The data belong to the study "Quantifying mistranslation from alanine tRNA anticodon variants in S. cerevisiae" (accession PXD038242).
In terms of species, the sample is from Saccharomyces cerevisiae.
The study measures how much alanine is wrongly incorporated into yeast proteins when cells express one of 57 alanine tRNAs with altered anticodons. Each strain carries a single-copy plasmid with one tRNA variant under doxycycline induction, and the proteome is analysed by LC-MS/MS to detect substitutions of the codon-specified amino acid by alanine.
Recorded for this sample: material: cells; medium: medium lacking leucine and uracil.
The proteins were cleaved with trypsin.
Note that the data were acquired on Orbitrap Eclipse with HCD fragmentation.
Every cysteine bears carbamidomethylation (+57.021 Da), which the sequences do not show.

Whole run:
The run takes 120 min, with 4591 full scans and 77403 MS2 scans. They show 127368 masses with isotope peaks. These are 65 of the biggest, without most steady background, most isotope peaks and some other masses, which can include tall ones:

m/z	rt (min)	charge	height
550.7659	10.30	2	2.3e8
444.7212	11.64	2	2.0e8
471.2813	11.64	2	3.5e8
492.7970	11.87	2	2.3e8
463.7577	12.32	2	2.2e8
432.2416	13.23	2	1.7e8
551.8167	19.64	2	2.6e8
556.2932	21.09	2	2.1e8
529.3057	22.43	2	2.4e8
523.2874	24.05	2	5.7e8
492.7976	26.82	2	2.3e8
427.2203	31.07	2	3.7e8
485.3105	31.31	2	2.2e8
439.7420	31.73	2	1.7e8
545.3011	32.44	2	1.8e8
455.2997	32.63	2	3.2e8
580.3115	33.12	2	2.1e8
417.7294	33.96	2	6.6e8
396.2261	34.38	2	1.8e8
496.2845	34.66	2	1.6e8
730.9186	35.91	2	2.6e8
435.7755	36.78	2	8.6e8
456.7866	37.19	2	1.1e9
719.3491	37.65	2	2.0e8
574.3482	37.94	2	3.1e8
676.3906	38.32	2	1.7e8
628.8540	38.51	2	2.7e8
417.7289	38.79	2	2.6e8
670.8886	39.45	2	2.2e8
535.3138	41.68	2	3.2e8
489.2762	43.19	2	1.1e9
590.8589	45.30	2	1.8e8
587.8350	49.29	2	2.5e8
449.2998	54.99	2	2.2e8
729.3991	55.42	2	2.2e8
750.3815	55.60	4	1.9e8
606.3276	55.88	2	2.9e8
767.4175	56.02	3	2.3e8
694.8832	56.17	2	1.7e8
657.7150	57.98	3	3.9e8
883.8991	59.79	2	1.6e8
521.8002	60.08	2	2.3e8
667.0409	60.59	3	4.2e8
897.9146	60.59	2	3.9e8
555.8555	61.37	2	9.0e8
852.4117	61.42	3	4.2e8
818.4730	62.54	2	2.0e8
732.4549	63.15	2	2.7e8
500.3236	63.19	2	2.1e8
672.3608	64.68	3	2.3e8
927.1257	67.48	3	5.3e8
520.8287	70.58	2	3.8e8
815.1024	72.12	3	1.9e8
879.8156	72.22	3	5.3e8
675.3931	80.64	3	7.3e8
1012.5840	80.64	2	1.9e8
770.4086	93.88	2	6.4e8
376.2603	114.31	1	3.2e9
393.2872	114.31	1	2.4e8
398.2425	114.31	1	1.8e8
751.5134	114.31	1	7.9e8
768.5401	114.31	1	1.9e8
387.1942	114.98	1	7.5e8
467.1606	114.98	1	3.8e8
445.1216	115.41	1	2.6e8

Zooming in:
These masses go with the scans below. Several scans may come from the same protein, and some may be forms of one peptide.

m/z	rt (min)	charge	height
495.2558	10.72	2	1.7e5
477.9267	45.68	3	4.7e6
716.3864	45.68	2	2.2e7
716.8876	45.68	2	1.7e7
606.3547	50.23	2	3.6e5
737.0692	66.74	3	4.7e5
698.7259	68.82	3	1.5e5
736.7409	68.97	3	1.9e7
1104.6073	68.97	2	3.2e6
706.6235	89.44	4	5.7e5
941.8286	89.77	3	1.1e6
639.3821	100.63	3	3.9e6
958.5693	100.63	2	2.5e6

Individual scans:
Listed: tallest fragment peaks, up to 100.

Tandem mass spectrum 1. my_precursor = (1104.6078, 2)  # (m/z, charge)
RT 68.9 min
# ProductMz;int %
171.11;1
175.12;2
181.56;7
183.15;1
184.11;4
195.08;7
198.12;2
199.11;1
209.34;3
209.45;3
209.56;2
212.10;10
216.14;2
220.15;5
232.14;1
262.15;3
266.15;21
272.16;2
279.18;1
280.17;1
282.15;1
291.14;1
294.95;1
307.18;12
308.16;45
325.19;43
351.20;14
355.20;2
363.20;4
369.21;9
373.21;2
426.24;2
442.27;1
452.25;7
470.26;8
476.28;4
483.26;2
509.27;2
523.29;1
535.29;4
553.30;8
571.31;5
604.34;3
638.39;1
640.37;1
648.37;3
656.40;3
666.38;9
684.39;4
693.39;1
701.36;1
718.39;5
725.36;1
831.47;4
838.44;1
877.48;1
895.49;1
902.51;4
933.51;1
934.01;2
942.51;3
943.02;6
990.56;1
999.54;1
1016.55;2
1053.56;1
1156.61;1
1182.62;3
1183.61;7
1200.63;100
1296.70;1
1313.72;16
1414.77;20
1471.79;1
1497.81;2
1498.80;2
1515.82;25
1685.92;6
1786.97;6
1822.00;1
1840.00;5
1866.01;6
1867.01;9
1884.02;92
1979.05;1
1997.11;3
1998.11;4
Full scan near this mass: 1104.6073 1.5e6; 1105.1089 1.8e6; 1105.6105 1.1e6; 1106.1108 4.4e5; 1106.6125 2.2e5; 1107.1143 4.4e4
Ions assigned: y1+ = 175.12 | y2+ = 262.15 | y3+ = 363.20 | y4+ = 476.28 | y5+ = 604.34 | y6+ = 718.39 | y7+ = 831.47 | y8+ = 902.51 | y9+ = 1016.55 | y11+ = 1200.63 | y12+ = 1313.72 | y13+ = 1414.77 | y14+ = 1515.82 | y15+ = 1685.92 | y16+ = 1786.97 | y17+ = 1884.02 | y17++ = 942.51 | y18+ = 1997.11 | b2+ = 212.10 | b3+ = 325.19 | b5+ = 523.29 | b6+ = 693.39 | b8+ = 895.49 | y6-NH3+ = 701.36 | y11-H2O+ = 1182.62 | y11-NH3+ = 1183.61 | y12-NH3+ = 1296.70 | y14-H2O+ = 1497.81 | y14-NH3+ = 1498.80 | y17-H2O+ = 1866.01 | y17-NH3+ = 1867.01 | y17-H2O++ = 933.51 | y17-NH3++ = 934.01 | b2-NH3+ = 195.08 | b3-H2O+ = 307.18 | b3-NH3+ = 308.16 | b8-H2O+ = 877.48 | b9-H2O+ = 990.56 | a2+ = 184.11 | internal PT-CO = 171.11 | internal PT = 199.11 | internal TK(ac) = 272.16 | internal PTK(ac)-H2O = 351.20 | internal TK(ac)T-H2O = 355.20 | internal PTK(ac) = 369.21 | internal TK(ac)T = 373.21 | internal PTK(ac)T = 470.26 | internal PSNAL = 483.26 | internal PTK(ac)TT = 571.31 | internal PTK(ac)TTL = 684.39 | y17++ 13C = 943.02 | y18+ 13C = 1998.11
Likeliest peptide: NPIPTK(ac)TTLPSNALNQLTSR
Match probability: 99%
Protein: Acetolactate synthase catalytic subunit, mitochondrial (ILV2, P07342)

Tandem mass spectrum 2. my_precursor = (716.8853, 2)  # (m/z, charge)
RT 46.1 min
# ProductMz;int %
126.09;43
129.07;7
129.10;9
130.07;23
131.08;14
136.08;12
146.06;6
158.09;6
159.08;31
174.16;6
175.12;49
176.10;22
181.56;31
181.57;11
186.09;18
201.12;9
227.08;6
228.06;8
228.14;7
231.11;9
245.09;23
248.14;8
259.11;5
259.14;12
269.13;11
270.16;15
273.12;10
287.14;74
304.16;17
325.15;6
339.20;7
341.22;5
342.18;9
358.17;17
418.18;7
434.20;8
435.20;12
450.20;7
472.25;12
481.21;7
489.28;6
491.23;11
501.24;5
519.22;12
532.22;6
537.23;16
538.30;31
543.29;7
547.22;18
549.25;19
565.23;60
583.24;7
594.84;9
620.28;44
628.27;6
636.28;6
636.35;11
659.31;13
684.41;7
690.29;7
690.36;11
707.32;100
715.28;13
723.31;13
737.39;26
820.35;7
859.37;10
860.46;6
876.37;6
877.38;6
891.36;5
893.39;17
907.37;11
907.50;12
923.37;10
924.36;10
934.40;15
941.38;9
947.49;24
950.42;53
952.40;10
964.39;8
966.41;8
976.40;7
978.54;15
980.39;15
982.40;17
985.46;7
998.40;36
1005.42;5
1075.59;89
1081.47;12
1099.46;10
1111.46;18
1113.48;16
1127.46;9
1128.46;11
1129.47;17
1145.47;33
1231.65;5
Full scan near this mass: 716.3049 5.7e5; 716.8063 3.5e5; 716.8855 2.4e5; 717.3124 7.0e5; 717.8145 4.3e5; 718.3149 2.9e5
Ions assigned: y1+ = 175.12 | y4+ = 472.25 | y5+ = 543.29 | y6+ = 690.36 | y7+ = 860.46 | y8+ = 947.49 | y11+ = 1231.65 | b2+ = 201.12 | y1-NH3+ = 158.09 | y3-NH3+ = 358.17 | K(ac)-NH3 immonium = 126.09
Likeliest peptide: VTGNISK(ac)FAPEAR as its M+1 isotope
Match probability: 80%
Protein: Acetolactate synthase catalytic subunit, mitochondrial (ILV2, P07342), if the peptide is right

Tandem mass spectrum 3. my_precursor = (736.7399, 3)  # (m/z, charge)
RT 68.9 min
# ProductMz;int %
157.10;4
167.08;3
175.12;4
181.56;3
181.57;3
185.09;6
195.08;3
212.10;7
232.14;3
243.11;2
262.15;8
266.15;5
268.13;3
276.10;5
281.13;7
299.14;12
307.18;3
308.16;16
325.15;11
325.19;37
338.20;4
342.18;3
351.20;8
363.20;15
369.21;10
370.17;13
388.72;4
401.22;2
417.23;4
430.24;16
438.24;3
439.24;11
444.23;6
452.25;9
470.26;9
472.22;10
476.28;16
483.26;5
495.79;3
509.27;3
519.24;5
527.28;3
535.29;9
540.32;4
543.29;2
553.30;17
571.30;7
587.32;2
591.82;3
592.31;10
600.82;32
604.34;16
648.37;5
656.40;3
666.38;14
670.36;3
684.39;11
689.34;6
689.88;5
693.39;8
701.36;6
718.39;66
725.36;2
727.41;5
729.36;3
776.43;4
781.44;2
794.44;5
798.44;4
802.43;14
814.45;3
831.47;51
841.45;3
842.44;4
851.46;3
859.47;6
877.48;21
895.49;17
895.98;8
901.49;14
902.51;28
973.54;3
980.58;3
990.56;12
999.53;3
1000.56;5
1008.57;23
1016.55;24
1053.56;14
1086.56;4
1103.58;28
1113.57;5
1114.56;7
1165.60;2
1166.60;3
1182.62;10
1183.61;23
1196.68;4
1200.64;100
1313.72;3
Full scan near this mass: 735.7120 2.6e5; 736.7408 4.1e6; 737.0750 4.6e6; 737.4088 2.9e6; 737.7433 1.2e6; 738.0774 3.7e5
The same neutral mass as scan 1, in a different charge state and at about the same time. Shared peaks include scan 1's y4+, y5+, y6+, y7+, y8+, y9+, y11+ and y12+.
Ions assigned: y1+ = 175.12 | y2+ = 262.15 | y3+ = 363.20 | y4+ = 476.28 | y5+ = 604.34 | y6+ = 718.39 | y7+ = 831.47 | y8+ = 902.51 | y9+ = 1016.55 | y10+ = 1103.58 | y11+ = 1200.64 | y11++ = 600.82 | y12+ = 1313.72 | b2+ = 212.10 | b3+ = 325.19 | b6+ = 693.39 | b7+ = 794.44 | b8+ = 895.49 | b9+ = 1008.57 | y5-NH3+ = 587.32 | y6-NH3+ = 701.36 | y7-NH3+ = 814.45 | y9-NH3+ = 999.53 | y10-NH3+ = 1086.56 | y10-H2O++ = 543.29 | y11-H2O+ = 1182.62 | y11-NH3+ = 1183.61 | y11-H2O++ = 591.82 | y11-NH3++ = 592.31 | b2-NH3+ = 195.08 | b3-H2O+ = 307.18 | b3-NH3+ = 308.16 | b6-H2O++ = 338.20 | b7-H2O+ = 776.43 | b7-H2O++ = 388.72 | b8-H2O+ = 877.48 | b8-H2O++ = 439.24 | b9-H2O+ = 990.56 | b9-H2O++ = 495.79 | a9+ = 980.58 | internal PS-CO = 157.10 | internal PS-H2O = 167.08 | internal PS = 185.09 | internal NQ = 243.11 | internal PSN-H2O = 281.13 | internal PSN = 299.14 | internal PTK(ac)-H2O = 351.20 | internal PTK(ac) = 369.21 | internal PSNA = 370.17 | internal PTK(ac)T = 470.26 | internal PSNAL = 483.26 | internal PTK(ac)TTL = 684.39
Likeliest peptide: NPIPTK(ac)TTLPSNALNQLTSR
Match probability: 99%
Protein: Acetolactate synthase catalytic subunit, mitochondrial (ILV2, P07342)

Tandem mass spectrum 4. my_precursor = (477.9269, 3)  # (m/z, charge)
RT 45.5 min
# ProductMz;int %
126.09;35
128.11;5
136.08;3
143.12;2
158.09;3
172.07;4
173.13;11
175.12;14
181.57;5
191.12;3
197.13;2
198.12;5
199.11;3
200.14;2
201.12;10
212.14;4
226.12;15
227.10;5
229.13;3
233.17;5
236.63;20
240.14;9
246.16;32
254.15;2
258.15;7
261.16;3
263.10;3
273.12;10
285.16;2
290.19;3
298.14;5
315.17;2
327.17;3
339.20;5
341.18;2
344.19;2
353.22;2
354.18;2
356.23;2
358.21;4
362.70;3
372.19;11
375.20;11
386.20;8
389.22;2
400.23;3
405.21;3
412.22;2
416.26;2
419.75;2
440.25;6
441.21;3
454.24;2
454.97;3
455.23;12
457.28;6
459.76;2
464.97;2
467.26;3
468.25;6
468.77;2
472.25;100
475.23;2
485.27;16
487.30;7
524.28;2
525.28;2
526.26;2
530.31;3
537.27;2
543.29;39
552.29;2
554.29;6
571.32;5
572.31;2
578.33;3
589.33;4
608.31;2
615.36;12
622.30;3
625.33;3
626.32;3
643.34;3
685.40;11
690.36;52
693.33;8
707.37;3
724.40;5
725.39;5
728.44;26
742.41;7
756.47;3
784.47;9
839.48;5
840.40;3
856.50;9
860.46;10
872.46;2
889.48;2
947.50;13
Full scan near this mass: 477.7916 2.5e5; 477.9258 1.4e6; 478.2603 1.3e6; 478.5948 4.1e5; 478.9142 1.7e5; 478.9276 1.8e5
Ions assigned: y1+ = 175.12 | y2+ = 246.16 | y3+ = 375.20 | y4+ = 472.25 | y4++ = 236.63 | y5+ = 543.29 | y6+ = 690.36 | y7+ = 860.46 | y8+ = 947.50 | b2+ = 201.12 | b3+ = 258.15 | b4+ = 372.19 | b5+ = 485.27 | b7+ = 742.41 | b8+ = 889.48 | y1-NH3+ = 158.09 | y2-NH3+ = 229.13 | y4-H2O+ = 454.24 | y4-NH3+ = 455.23 | y5-H2O+ = 525.28 | y5-NH3+ = 526.26 | b3-H2O+ = 240.14 | b4-H2O+ = 354.18 | b5-H2O+ = 467.26 | b5-NH3+ = 468.25 | b6-H2O+ = 554.29 | b7-H2O+ = 724.40 | b7-NH3+ = 725.39 | b7-H2O++ = 362.70 | b8-NH3+ = 872.46 | a2+ = 173.13 | a4+ = 344.19 | a5+ = 457.28 | internal GN = 172.07 | internal PE-CO = 199.11 | internal PE = 227.10 | internal TGN = 273.12 | internal GNI = 285.16 | internal APE = 298.14 | internal NIS = 315.17 | internal TGNI = 386.20 | internal K(ac)FA = 389.22 | internal SK(ac)F = 405.21 | K(ac)-NH3 immonium = 126.09 | K(ac) immonium = 143.12
Likeliest peptide: VTGNISK(ac)FAPEAR
Match probability: 99%
Protein: Acetolactate synthase catalytic subunit, mitochondrial (ILV2, P07342)

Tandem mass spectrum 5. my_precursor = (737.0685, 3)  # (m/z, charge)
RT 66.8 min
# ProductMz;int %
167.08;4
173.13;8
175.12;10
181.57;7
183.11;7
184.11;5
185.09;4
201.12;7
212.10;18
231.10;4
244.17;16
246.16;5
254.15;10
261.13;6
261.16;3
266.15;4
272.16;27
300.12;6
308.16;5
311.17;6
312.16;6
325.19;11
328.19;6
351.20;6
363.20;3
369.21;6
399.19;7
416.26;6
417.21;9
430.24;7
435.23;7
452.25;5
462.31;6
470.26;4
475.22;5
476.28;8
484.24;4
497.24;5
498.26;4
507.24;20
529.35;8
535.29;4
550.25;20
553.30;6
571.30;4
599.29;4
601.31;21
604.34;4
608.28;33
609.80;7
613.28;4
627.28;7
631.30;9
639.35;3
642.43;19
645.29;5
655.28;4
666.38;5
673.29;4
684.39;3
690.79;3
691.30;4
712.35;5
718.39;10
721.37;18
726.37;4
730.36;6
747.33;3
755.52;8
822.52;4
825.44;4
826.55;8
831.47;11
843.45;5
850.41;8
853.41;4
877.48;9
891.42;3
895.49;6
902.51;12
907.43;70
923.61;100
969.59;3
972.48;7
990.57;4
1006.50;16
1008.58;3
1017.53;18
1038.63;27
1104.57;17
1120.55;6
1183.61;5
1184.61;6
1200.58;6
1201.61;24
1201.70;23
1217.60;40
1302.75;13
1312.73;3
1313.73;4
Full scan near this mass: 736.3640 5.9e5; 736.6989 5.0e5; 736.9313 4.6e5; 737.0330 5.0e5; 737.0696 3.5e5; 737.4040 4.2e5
Relative to scan 1, the neutral mass is about 0.98 Da heavier. Shared peaks include scan 1's b8+, y1+, y3+, y4+, y5+, y6+, y7+ and y8+. Shifted by that mass: scan 1's y9+ to 1017.53, y11+ to 1201.61.
Ions assigned: y1+ = 175.12 | y3+ = 363.20 | y4+ = 476.28 | y5+ = 604.34 | y6+ = 718.39 | y7+ = 831.47 | y8+ = 902.51 | y9+ = 1017.53 | y10+ = 1104.57 | y11+ = 1201.61 | y11++ = 601.31 | b2+ = 212.10 | b3+ = 325.19 | b8+ = 895.49 | b9+ = 1008.58 | y11-H2O+ = 1183.61 | b3-NH3+ = 308.16 | b8-H2O+ = 877.48 | b9-H2O+ = 990.57 | a2+ = 184.11 | internal PSN(deam) = 300.12 | internal PTK(ac)-H2O = 351.20 | internal PTK(ac) = 369.21 | internal PTK(ac)T = 470.26 | internal PSN(deam)AL = 484.24 | internal PTK(ac)TTL = 684.39 | y11-H2O+ 13C = 1184.61
Likeliest peptide: NPIPTK(ac)TTLPSN(deam)ALNQLTSR
Match probability: 90%
Protein: Acetolactate synthase catalytic subunit, mitochondrial (ILV2, P07342)

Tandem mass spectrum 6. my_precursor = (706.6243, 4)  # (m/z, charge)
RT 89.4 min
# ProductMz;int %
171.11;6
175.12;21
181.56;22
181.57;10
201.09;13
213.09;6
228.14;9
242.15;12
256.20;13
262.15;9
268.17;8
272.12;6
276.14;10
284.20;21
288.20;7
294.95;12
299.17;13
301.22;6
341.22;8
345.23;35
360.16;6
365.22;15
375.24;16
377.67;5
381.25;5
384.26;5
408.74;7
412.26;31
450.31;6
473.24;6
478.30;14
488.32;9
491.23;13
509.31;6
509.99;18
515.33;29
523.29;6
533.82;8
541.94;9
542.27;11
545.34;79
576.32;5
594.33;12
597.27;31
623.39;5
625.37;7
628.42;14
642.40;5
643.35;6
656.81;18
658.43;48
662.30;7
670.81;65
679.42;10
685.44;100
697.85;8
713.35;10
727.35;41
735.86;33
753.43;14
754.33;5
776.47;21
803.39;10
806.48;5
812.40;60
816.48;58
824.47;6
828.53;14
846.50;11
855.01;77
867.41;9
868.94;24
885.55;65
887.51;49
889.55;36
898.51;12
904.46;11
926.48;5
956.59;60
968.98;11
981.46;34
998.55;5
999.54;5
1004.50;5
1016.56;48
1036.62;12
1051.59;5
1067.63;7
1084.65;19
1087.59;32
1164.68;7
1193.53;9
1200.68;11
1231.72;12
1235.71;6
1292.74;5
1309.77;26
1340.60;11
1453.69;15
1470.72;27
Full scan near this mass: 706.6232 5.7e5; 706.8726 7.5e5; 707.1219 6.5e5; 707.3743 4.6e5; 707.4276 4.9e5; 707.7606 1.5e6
Ions assigned: y1+ = 175.12 | y2+ = 288.20 | y3+ = 345.23 | y4+ = 515.33 | y5+ = 628.42 | y6+ = 685.44 | y7+ = 816.48 | y7++ = 408.74 | y8+ = 887.51 | y9+ = 1016.56 | y10+ = 1087.59 | y11+ = 1200.68 | b6+ = 754.33 | b6++ = 377.67 | b7+ = 867.41 | b8+ = 981.46 | b8++ = 491.23 | b10+ = 1193.53 | b10++ = 597.27 | b11+ = 1340.60 | b11++ = 670.81 | b12+ = 1453.69 | b12++ = 727.35 | b13++ = 812.40 | b13+++ = 541.94 | b14++ = 868.94 | b15++ = 904.46 | b16++ = 968.98 | b17++ = 1004.50 | y9-H2O+ = 998.55 | b11-NH3++ = 662.30 | b13-H2O++ = 803.39 | internal GL = 171.11 | internal AE = 201.09 | internal PD = 213.09 | internal LN = 228.14 | internal QL = 242.15 | internal IK(ac)-CO = 256.20 | internal AEA = 272.12 | internal IK(ac) = 284.20 | internal GLK(ac) = 341.22 | internal PDF = 360.16 | internal PDFI = 473.24 | internal PDFIK(ac) = 643.35 | b13+++ 13C = 542.27 | y9-H2O+ 13C = 999.54
Likeliest peptide: YSHTHQLNPDFIK(ac)LAEAMGLK(ac)GLR
Match probability: 90%
Protein: Acetolactate synthase catalytic subunit, mitochondrial (ILV2, P07342)

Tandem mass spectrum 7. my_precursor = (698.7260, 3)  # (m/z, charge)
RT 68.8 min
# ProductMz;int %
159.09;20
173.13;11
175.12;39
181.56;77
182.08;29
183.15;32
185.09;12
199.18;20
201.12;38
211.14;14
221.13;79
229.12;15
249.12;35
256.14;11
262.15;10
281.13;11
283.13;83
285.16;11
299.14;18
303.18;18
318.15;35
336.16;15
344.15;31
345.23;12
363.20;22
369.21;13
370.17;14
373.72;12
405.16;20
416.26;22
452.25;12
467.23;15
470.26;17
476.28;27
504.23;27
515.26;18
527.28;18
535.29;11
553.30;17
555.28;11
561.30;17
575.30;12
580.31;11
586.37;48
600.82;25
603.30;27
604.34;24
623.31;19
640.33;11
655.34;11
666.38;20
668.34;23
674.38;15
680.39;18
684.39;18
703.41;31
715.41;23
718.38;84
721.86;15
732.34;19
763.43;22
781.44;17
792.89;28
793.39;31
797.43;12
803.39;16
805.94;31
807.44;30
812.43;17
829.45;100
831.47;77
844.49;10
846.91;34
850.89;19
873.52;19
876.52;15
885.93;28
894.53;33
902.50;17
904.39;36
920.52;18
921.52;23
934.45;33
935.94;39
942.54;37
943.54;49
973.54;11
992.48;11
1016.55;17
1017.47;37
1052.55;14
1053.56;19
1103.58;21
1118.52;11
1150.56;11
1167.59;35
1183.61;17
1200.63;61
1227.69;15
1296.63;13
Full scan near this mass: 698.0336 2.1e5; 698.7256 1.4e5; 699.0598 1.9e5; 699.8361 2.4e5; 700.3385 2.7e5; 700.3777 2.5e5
Relative to scan 3, this peptide measures about 114.04 Da lighter. The peaks in common include scan 3's y5+, y6+, y7+, y8+, y9+, y10+, y11+ and y11++. Moved by the same mass: that scan's b3+ to 211.14 (b2+ here), b7+ to 680.39 (b6+ here), b8+ to 781.44 (b7+ here), b9+ to 894.53 (b8+ here).
Ions assigned: y1+ = 175.12 | y2+ = 262.15 | y3+ = 363.20 | y4+ = 476.28 | y5+ = 604.34 | y6+ = 718.38 | y7+ = 831.47 | y8+ = 902.50 | y9+ = 1016.55 | y10+ = 1103.58 | y11+ = 1200.63 | y11++ = 600.82 | b2+ = 211.14 | b6+ = 680.39 | b7+ = 781.44 | b8+ = 894.53 | y11-NH3+ = 1183.61 | b7-H2O+ = 763.43 | b8-H2O+ = 876.52 | a2+ = 183.15 | internal PSN-H2O = 281.13 | internal PSN = 299.14 | internal PTK(ac) = 369.21 | internal PSNA = 370.17 | internal PTK(ac)T = 470.26 | internal PTK(ac)TTL = 684.39
Likeliest peptide: PIPTK(ac)TTLPSNALNQLTSR
Match probability: 99%
Protein: Acetolactate synthase catalytic subunit, mitochondrial (ILV2, P07342)

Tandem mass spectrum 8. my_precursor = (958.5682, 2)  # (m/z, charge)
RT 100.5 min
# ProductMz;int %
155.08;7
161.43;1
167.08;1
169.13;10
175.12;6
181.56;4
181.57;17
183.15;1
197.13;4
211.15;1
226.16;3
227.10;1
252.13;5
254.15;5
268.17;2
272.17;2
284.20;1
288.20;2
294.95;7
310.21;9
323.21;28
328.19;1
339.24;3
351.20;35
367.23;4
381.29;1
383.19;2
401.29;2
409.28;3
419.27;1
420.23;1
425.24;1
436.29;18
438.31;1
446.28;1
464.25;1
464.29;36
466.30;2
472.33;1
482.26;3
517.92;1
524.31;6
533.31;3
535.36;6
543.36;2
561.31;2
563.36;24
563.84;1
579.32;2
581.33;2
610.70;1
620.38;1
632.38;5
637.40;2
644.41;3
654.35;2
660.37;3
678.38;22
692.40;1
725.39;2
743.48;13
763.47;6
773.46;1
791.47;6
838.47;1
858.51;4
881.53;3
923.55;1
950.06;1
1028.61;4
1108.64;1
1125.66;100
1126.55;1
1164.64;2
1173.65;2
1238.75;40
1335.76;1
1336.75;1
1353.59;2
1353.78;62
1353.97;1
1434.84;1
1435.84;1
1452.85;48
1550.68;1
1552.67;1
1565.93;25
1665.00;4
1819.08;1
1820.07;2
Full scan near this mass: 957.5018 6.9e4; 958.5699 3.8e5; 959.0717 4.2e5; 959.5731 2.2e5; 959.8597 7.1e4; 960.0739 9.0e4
Ions assigned: y1+ = 175.12 | y2+ = 288.20 | y3+ = 401.29 | y4+ = 472.33 | y5+ = 543.36 | y6+ = 644.41 | y7+ = 743.48 | y8+ = 858.51 | y9+ = 1028.61 | y10+ = 1125.66 | y11+ = 1238.75 | y12+ = 1353.78 | y13+ = 1452.85 | y14+ = 1565.93 | y15+ = 1665.00 | y16++ = 881.53 | y17+ = 1819.08 | b2+ = 155.08 | b3+ = 252.13 | b4+ = 351.20 | b5+ = 464.29 | b6+ = 563.36 | b7+ = 678.38 | b8+ = 791.47 | b11+ = 1173.65 | y10-NH3+ = 1108.64 | y12-H2O+ = 1335.76 | y12-NH3+ = 1336.75 | y13-H2O+ = 1434.84 | b5-H2O+ = 446.28 | b7-H2O+ = 660.37 | b8-H2O+ = 773.46 | a4+ = 323.21 | a5+ = 436.29 | a6+ = 535.36 | a8+ = 763.47 | internal PV-CO = 169.13 | internal LP-CO = 183.15 | internal PV = 197.13 | internal LP = 211.15 | internal GPV = 254.15 | internal PK(ac) = 268.17 | internal PVL = 310.21 | internal LVD = 328.19 | internal GPVL = 367.23 | internal PK(ac)D = 383.19 | internal PVLV = 409.28 | internal VDLP = 425.24 | internal PK(ac)DV = 482.26 | internal PVLVD = 524.31 | internal PVLVDL = 637.40 | internal PK(ac)DVTA = 654.35 | y13-H2O+ 13C = 1435.84 | y17+ 13C = 1820.07
Likeliest peptide: PGPVLVDLPK(ac)DVTAAILR
Match probability: 99%
Protein: Acetolactate synthase catalytic subunit, mitochondrial (ILV2, P07342)

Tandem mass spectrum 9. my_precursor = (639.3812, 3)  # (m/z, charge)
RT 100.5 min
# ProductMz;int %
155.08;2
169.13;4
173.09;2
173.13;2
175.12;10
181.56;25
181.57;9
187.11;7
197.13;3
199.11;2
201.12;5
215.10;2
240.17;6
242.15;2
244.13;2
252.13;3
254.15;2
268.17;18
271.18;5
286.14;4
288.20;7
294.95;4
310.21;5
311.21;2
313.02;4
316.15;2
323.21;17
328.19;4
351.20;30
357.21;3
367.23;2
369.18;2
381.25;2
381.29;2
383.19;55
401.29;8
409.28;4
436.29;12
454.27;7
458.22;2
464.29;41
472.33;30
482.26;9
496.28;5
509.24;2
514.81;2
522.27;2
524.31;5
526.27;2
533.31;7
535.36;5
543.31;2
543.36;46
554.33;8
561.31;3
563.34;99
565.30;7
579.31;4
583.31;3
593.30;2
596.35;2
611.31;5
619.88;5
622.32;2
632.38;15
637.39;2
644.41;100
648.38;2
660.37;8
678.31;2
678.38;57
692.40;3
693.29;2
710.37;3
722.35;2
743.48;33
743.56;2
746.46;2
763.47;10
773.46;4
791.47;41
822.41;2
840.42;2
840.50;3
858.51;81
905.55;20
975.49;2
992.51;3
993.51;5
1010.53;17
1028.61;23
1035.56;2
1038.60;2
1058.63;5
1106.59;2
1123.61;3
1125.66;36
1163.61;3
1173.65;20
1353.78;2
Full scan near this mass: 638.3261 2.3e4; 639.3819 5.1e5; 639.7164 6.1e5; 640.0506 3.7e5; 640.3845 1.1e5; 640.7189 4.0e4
The same neutral mass as scan 8, in a different charge state and at about the same time. Shared peaks include that scan's y4+, y5+, y6+, y7+, y8+, y9+, y10+ and y12+.
Ions assigned: y1+ = 175.12 | y2+ = 288.20 | y3+ = 401.29 | y4+ = 472.33 | y5+ = 543.36 | y6+ = 644.41 | y7+ = 743.48 | y8+ = 858.51 | y9+ = 1028.61 | y9++ = 514.81 | y10+ = 1125.66 | y10++ = 563.34 | y11++ = 619.88 | y12+ = 1353.78 | b2+ = 155.08 | b3+ = 252.13 | b4+ = 351.20 | b5+ = 464.29 | b7+ = 678.38 | b8+ = 791.47 | b10+ = 1058.63 | b11+ = 1173.65 | y2-NH3+ = 271.18 | y8-H2O+ = 840.50 | y10-H2O++ = 554.33 | b7-H2O+ = 660.37 | b8-H2O+ = 773.46 | a4+ = 323.21 | a5+ = 436.29 | a8+ = 763.47 | internal PV-CO = 169.13 | internal TA = 173.09 | internal VT-CO = 173.13 | internal VD-CO = 187.11 | internal PV = 197.13 | internal VT = 201.12 | internal VD = 215.10 | internal PK(ac)-CO = 240.17 | internal TAA = 244.13 | internal GPV = 254.15 | internal PK(ac) = 268.17 | internal K(ac)D = 286.14 | internal PVL = 310.21 | internal DVT = 316.15 | internal LVD = 328.19 | internal TAAI = 357.21 | internal GPVL = 367.23 | internal LPK(ac) = 381.25 | internal PK(ac)D = 383.19 | internal PVLV = 409.28 | internal PK(ac)DV = 482.26 | internal DLPK(ac) = 496.28 | internal PVLVD = 524.31 | internal PK(ac)DVT = 583.31 | internal PVLVDL = 637.39
Likeliest peptide: PGPVLVDLPK(ac)DVTAAILR
Match probability: 99%
Protein: Acetolactate synthase catalytic subunit, mitochondrial (ILV2, P07342)

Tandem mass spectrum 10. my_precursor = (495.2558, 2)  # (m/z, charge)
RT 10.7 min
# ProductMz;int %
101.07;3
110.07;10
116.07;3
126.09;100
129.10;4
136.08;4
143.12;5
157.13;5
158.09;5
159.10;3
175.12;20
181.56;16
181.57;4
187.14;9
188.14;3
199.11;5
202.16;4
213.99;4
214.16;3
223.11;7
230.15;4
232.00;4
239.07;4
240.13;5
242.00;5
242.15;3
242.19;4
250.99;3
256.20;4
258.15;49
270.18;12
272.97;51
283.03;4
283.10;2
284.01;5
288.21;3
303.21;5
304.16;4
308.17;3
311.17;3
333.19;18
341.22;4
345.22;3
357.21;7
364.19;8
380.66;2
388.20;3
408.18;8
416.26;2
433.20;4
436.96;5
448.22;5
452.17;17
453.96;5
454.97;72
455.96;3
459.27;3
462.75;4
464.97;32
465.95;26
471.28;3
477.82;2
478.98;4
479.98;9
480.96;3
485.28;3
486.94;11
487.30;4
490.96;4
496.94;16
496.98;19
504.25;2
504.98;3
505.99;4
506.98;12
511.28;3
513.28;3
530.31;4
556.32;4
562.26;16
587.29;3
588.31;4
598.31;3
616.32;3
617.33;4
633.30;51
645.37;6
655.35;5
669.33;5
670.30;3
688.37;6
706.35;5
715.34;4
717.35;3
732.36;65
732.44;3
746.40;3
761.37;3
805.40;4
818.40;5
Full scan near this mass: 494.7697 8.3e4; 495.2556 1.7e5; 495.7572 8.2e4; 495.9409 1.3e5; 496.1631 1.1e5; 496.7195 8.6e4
Ions assigned: y1+ = 175.12 | y3+ = 333.19 | y4+ = 448.22 | y5+ = 562.26 | y6+ = 633.30 | y7+ = 732.36 | b2+ = 258.15 | b3+ = 357.21 | y1-NH3+ = 158.09 | y7-NH3+ = 715.34 | b2-H2O+ = 240.13 | a2+ = 230.15 | internal K(ac)VA = 341.22 | K(ac)-NH3 immonium = 126.09 | K(ac) immonium = 143.12
Likeliest peptide: SK(ac)VANDTGR
Match probability: 99%
Protein: Acetolactate synthase catalytic subunit, mitochondrial (ILV2, P07342)

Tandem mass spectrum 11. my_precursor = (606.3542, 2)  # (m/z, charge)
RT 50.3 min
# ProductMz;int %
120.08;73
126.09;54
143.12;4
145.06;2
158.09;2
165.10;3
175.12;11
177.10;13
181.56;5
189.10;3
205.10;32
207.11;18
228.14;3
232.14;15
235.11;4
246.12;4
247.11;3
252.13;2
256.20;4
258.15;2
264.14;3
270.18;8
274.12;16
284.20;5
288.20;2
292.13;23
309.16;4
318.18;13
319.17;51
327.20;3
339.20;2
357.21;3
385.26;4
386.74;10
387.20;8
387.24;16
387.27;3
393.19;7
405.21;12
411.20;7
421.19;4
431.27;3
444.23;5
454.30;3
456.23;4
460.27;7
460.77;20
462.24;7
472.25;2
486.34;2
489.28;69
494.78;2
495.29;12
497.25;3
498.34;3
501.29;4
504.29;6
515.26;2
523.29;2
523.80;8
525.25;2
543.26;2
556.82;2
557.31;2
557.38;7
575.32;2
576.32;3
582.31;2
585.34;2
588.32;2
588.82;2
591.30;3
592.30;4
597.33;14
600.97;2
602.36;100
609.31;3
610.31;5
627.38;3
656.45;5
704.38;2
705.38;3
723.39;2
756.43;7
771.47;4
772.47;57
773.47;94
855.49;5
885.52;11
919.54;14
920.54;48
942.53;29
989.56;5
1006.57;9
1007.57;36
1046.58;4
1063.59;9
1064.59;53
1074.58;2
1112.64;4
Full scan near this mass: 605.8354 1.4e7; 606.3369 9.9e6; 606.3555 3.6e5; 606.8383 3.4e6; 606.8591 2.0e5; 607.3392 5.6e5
Ions assigned: y1+ = 175.12 | y2+ = 288.20 | y3+ = 385.26 | y4+ = 498.34 | y5+ = 627.38 | y6+ = 756.43 | y7+ = 855.49 | y8+ = 942.53 | y9+ = 1112.64 | y9++ = 556.82 | b2+ = 270.18 | b3+ = 357.21 | y1-NH3+ = 158.09 | b3-H2O+ = 339.20 | K(ac)-NH3 immonium = 126.09 | K(ac) immonium = 143.12
Likeliest peptide: VK(ac)SVEELPLR
Match probability: 90%
Protein: Acetolactate synthase catalytic subunit, mitochondrial (ILV2, P07342)

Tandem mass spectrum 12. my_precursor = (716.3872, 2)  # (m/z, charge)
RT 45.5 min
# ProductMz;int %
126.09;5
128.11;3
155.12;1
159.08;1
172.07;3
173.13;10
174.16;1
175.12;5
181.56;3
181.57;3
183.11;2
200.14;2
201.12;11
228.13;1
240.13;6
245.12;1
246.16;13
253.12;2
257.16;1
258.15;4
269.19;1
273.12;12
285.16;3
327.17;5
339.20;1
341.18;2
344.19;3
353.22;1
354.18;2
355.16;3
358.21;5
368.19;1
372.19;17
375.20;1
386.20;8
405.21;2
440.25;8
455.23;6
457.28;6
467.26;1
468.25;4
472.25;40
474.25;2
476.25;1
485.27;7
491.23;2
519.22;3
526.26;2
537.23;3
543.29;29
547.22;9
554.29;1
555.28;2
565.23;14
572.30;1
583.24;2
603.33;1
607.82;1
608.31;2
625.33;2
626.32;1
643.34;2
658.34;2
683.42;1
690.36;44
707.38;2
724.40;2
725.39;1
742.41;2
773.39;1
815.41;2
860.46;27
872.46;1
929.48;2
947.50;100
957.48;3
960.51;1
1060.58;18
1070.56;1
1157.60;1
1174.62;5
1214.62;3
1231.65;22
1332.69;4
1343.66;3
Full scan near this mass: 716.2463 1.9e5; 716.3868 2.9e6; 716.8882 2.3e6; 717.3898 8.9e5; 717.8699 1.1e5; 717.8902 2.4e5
Same neutral mass as scan 4, at another charge and at about the same time. The peaks in common include that scan's y1+, y2+, y3+, y4+, y5+, y6+, y7+ and y8+.
Ions assigned: y1+ = 175.12 | y2+ = 246.16 | y3+ = 375.20 | y4+ = 472.25 | y5+ = 543.29 | y6+ = 690.36 | y7+ = 860.46 | y8+ = 947.50 | y8++ = 474.25 | y9+ = 1060.58 | y10+ = 1174.62 | y11+ = 1231.65 | y12+ = 1332.69 | b2+ = 201.12 | b3+ = 258.15 | b4+ = 372.19 | b5+ = 485.27 | b6+ = 572.30 | b7+ = 742.41 | b9+ = 960.51 | y4-NH3+ = 455.23 | y5-NH3+ = 526.26 | y8-H2O+ = 929.48 | y10-NH3+ = 1157.60 | y11-NH3+ = 1214.62 | y11-NH3++ = 607.82 | y12-NH3++ = 658.34 | b2-H2O+ = 183.11 | b3-H2O+ = 240.13 | b4-H2O+ = 354.18 | b4-NH3+ = 355.16 | b5-H2O+ = 467.26 | b5-NH3+ = 468.25 | b6-H2O+ = 554.29 | b6-NH3+ = 555.28 | b7-H2O+ = 724.40 | b7-NH3+ = 725.39 | b8-NH3+ = 872.46 | a2+ = 173.13 | a4+ = 344.19 | a5+ = 457.28 | prec-H2O++ = 707.38 | internal TG = 159.08 | internal GN = 172.07 | internal NI-CO = 200.14 | internal NI = 228.13 | internal TGN = 273.12 | internal GNI = 285.16 | internal TGNI = 386.20 | internal SK(ac)F = 405.21 | internal SK(ac)FA = 476.25 | K(ac)-NH3 immonium = 126.09
Likeliest peptide: VTGNISK(ac)FAPEAR
Match probability: 99%
Protein: Acetolactate synthase catalytic subunit, mitochondrial (ILV2, P07342)

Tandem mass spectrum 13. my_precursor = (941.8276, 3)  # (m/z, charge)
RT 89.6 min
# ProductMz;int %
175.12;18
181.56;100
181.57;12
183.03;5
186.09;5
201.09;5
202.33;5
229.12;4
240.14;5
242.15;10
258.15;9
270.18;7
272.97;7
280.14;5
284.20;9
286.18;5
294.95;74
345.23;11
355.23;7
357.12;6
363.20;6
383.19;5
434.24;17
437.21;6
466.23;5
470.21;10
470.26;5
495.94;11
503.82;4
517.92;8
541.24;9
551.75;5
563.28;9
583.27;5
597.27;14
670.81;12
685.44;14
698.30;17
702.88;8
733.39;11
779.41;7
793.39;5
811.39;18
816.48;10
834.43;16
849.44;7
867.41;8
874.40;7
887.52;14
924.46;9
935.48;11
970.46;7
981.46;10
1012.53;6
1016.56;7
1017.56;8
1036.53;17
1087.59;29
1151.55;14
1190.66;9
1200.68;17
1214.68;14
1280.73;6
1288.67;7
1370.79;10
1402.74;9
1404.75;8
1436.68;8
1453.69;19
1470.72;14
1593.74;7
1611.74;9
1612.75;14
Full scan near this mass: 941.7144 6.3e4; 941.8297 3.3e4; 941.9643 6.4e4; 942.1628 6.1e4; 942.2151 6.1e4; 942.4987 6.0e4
The same neutral mass as scan 6, in a different charge state and at about the same time. The peaks in common include that scan's y1+, y3+, y6+, y7+, y8+, y9+, y10+ and y11+.
Ions assigned: y1+ = 175.12 | y3+ = 345.23 | y6+ = 685.44 | y7+ = 816.48 | y8+ = 887.52 | y9+ = 1016.56 | y10+ = 1087.59 | y11+ = 1200.68 | y12+ = 1370.79 | b7+ = 867.41 | b8+ = 981.46 | b10++ = 597.27 | b11++ = 670.81 | b12+ = 1453.69 | b12-NH3+ = 1436.68 | internal K(ac)LA = 355.23 | y9+ 13C = 1017.56
Likeliest peptide: YSHTHQLNPDFIK(ac)LAEAMGLK(ac)GLR
Match probability: 90%
Protein: Acetolactate synthase catalytic subunit, mitochondrial (ILV2, P07342)

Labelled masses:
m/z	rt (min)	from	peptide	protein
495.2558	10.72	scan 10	SK(ac)VANDTGR	ILV2
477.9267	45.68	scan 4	VTGNISK(ac)FAPEAR	ILV2
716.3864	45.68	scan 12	VTGNISK(ac)FAPEAR	ILV2
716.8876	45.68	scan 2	VTGNISK(ac)FAPEAR as its M+1 isotope (uncertain)	ILV2, if the peptide is right
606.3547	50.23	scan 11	VK(ac)SVEELPLR	ILV2
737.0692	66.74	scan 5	NPIPTK(ac)TTLPSN(deam)ALNQLTSR	ILV2
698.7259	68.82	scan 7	PIPTK(ac)TTLPSNALNQLTSR	ILV2
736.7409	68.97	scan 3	NPIPTK(ac)TTLPSNALNQLTSR	ILV2
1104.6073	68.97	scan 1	NPIPTK(ac)TTLPSNALNQLTSR	ILV2
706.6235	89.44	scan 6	YSHTHQLNPDFIK(ac)LAEAMGLK(ac)GLR	ILV2
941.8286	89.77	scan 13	YSHTHQLNPDFIK(ac)LAEAMGLK(ac)GLR	ILV2
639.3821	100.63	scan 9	PGPVLVDLPK(ac)DVTAAILR	ILV2
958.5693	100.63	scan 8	PGPVLVDLPK(ac)DVTAAILR	ILV2

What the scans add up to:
- Scans 1, 3, 4, 5, 6, 7, 8, 9, 10, 11, 12 and 13: 7 peptides of Acetolactate synthase catalytic subunit, mitochondrial (ILV2, P07342). These scans cover residues 220-229, 242-279, 381-393, 481-489 and 595-618 of its 687 residues. Scan 2 may belong here too.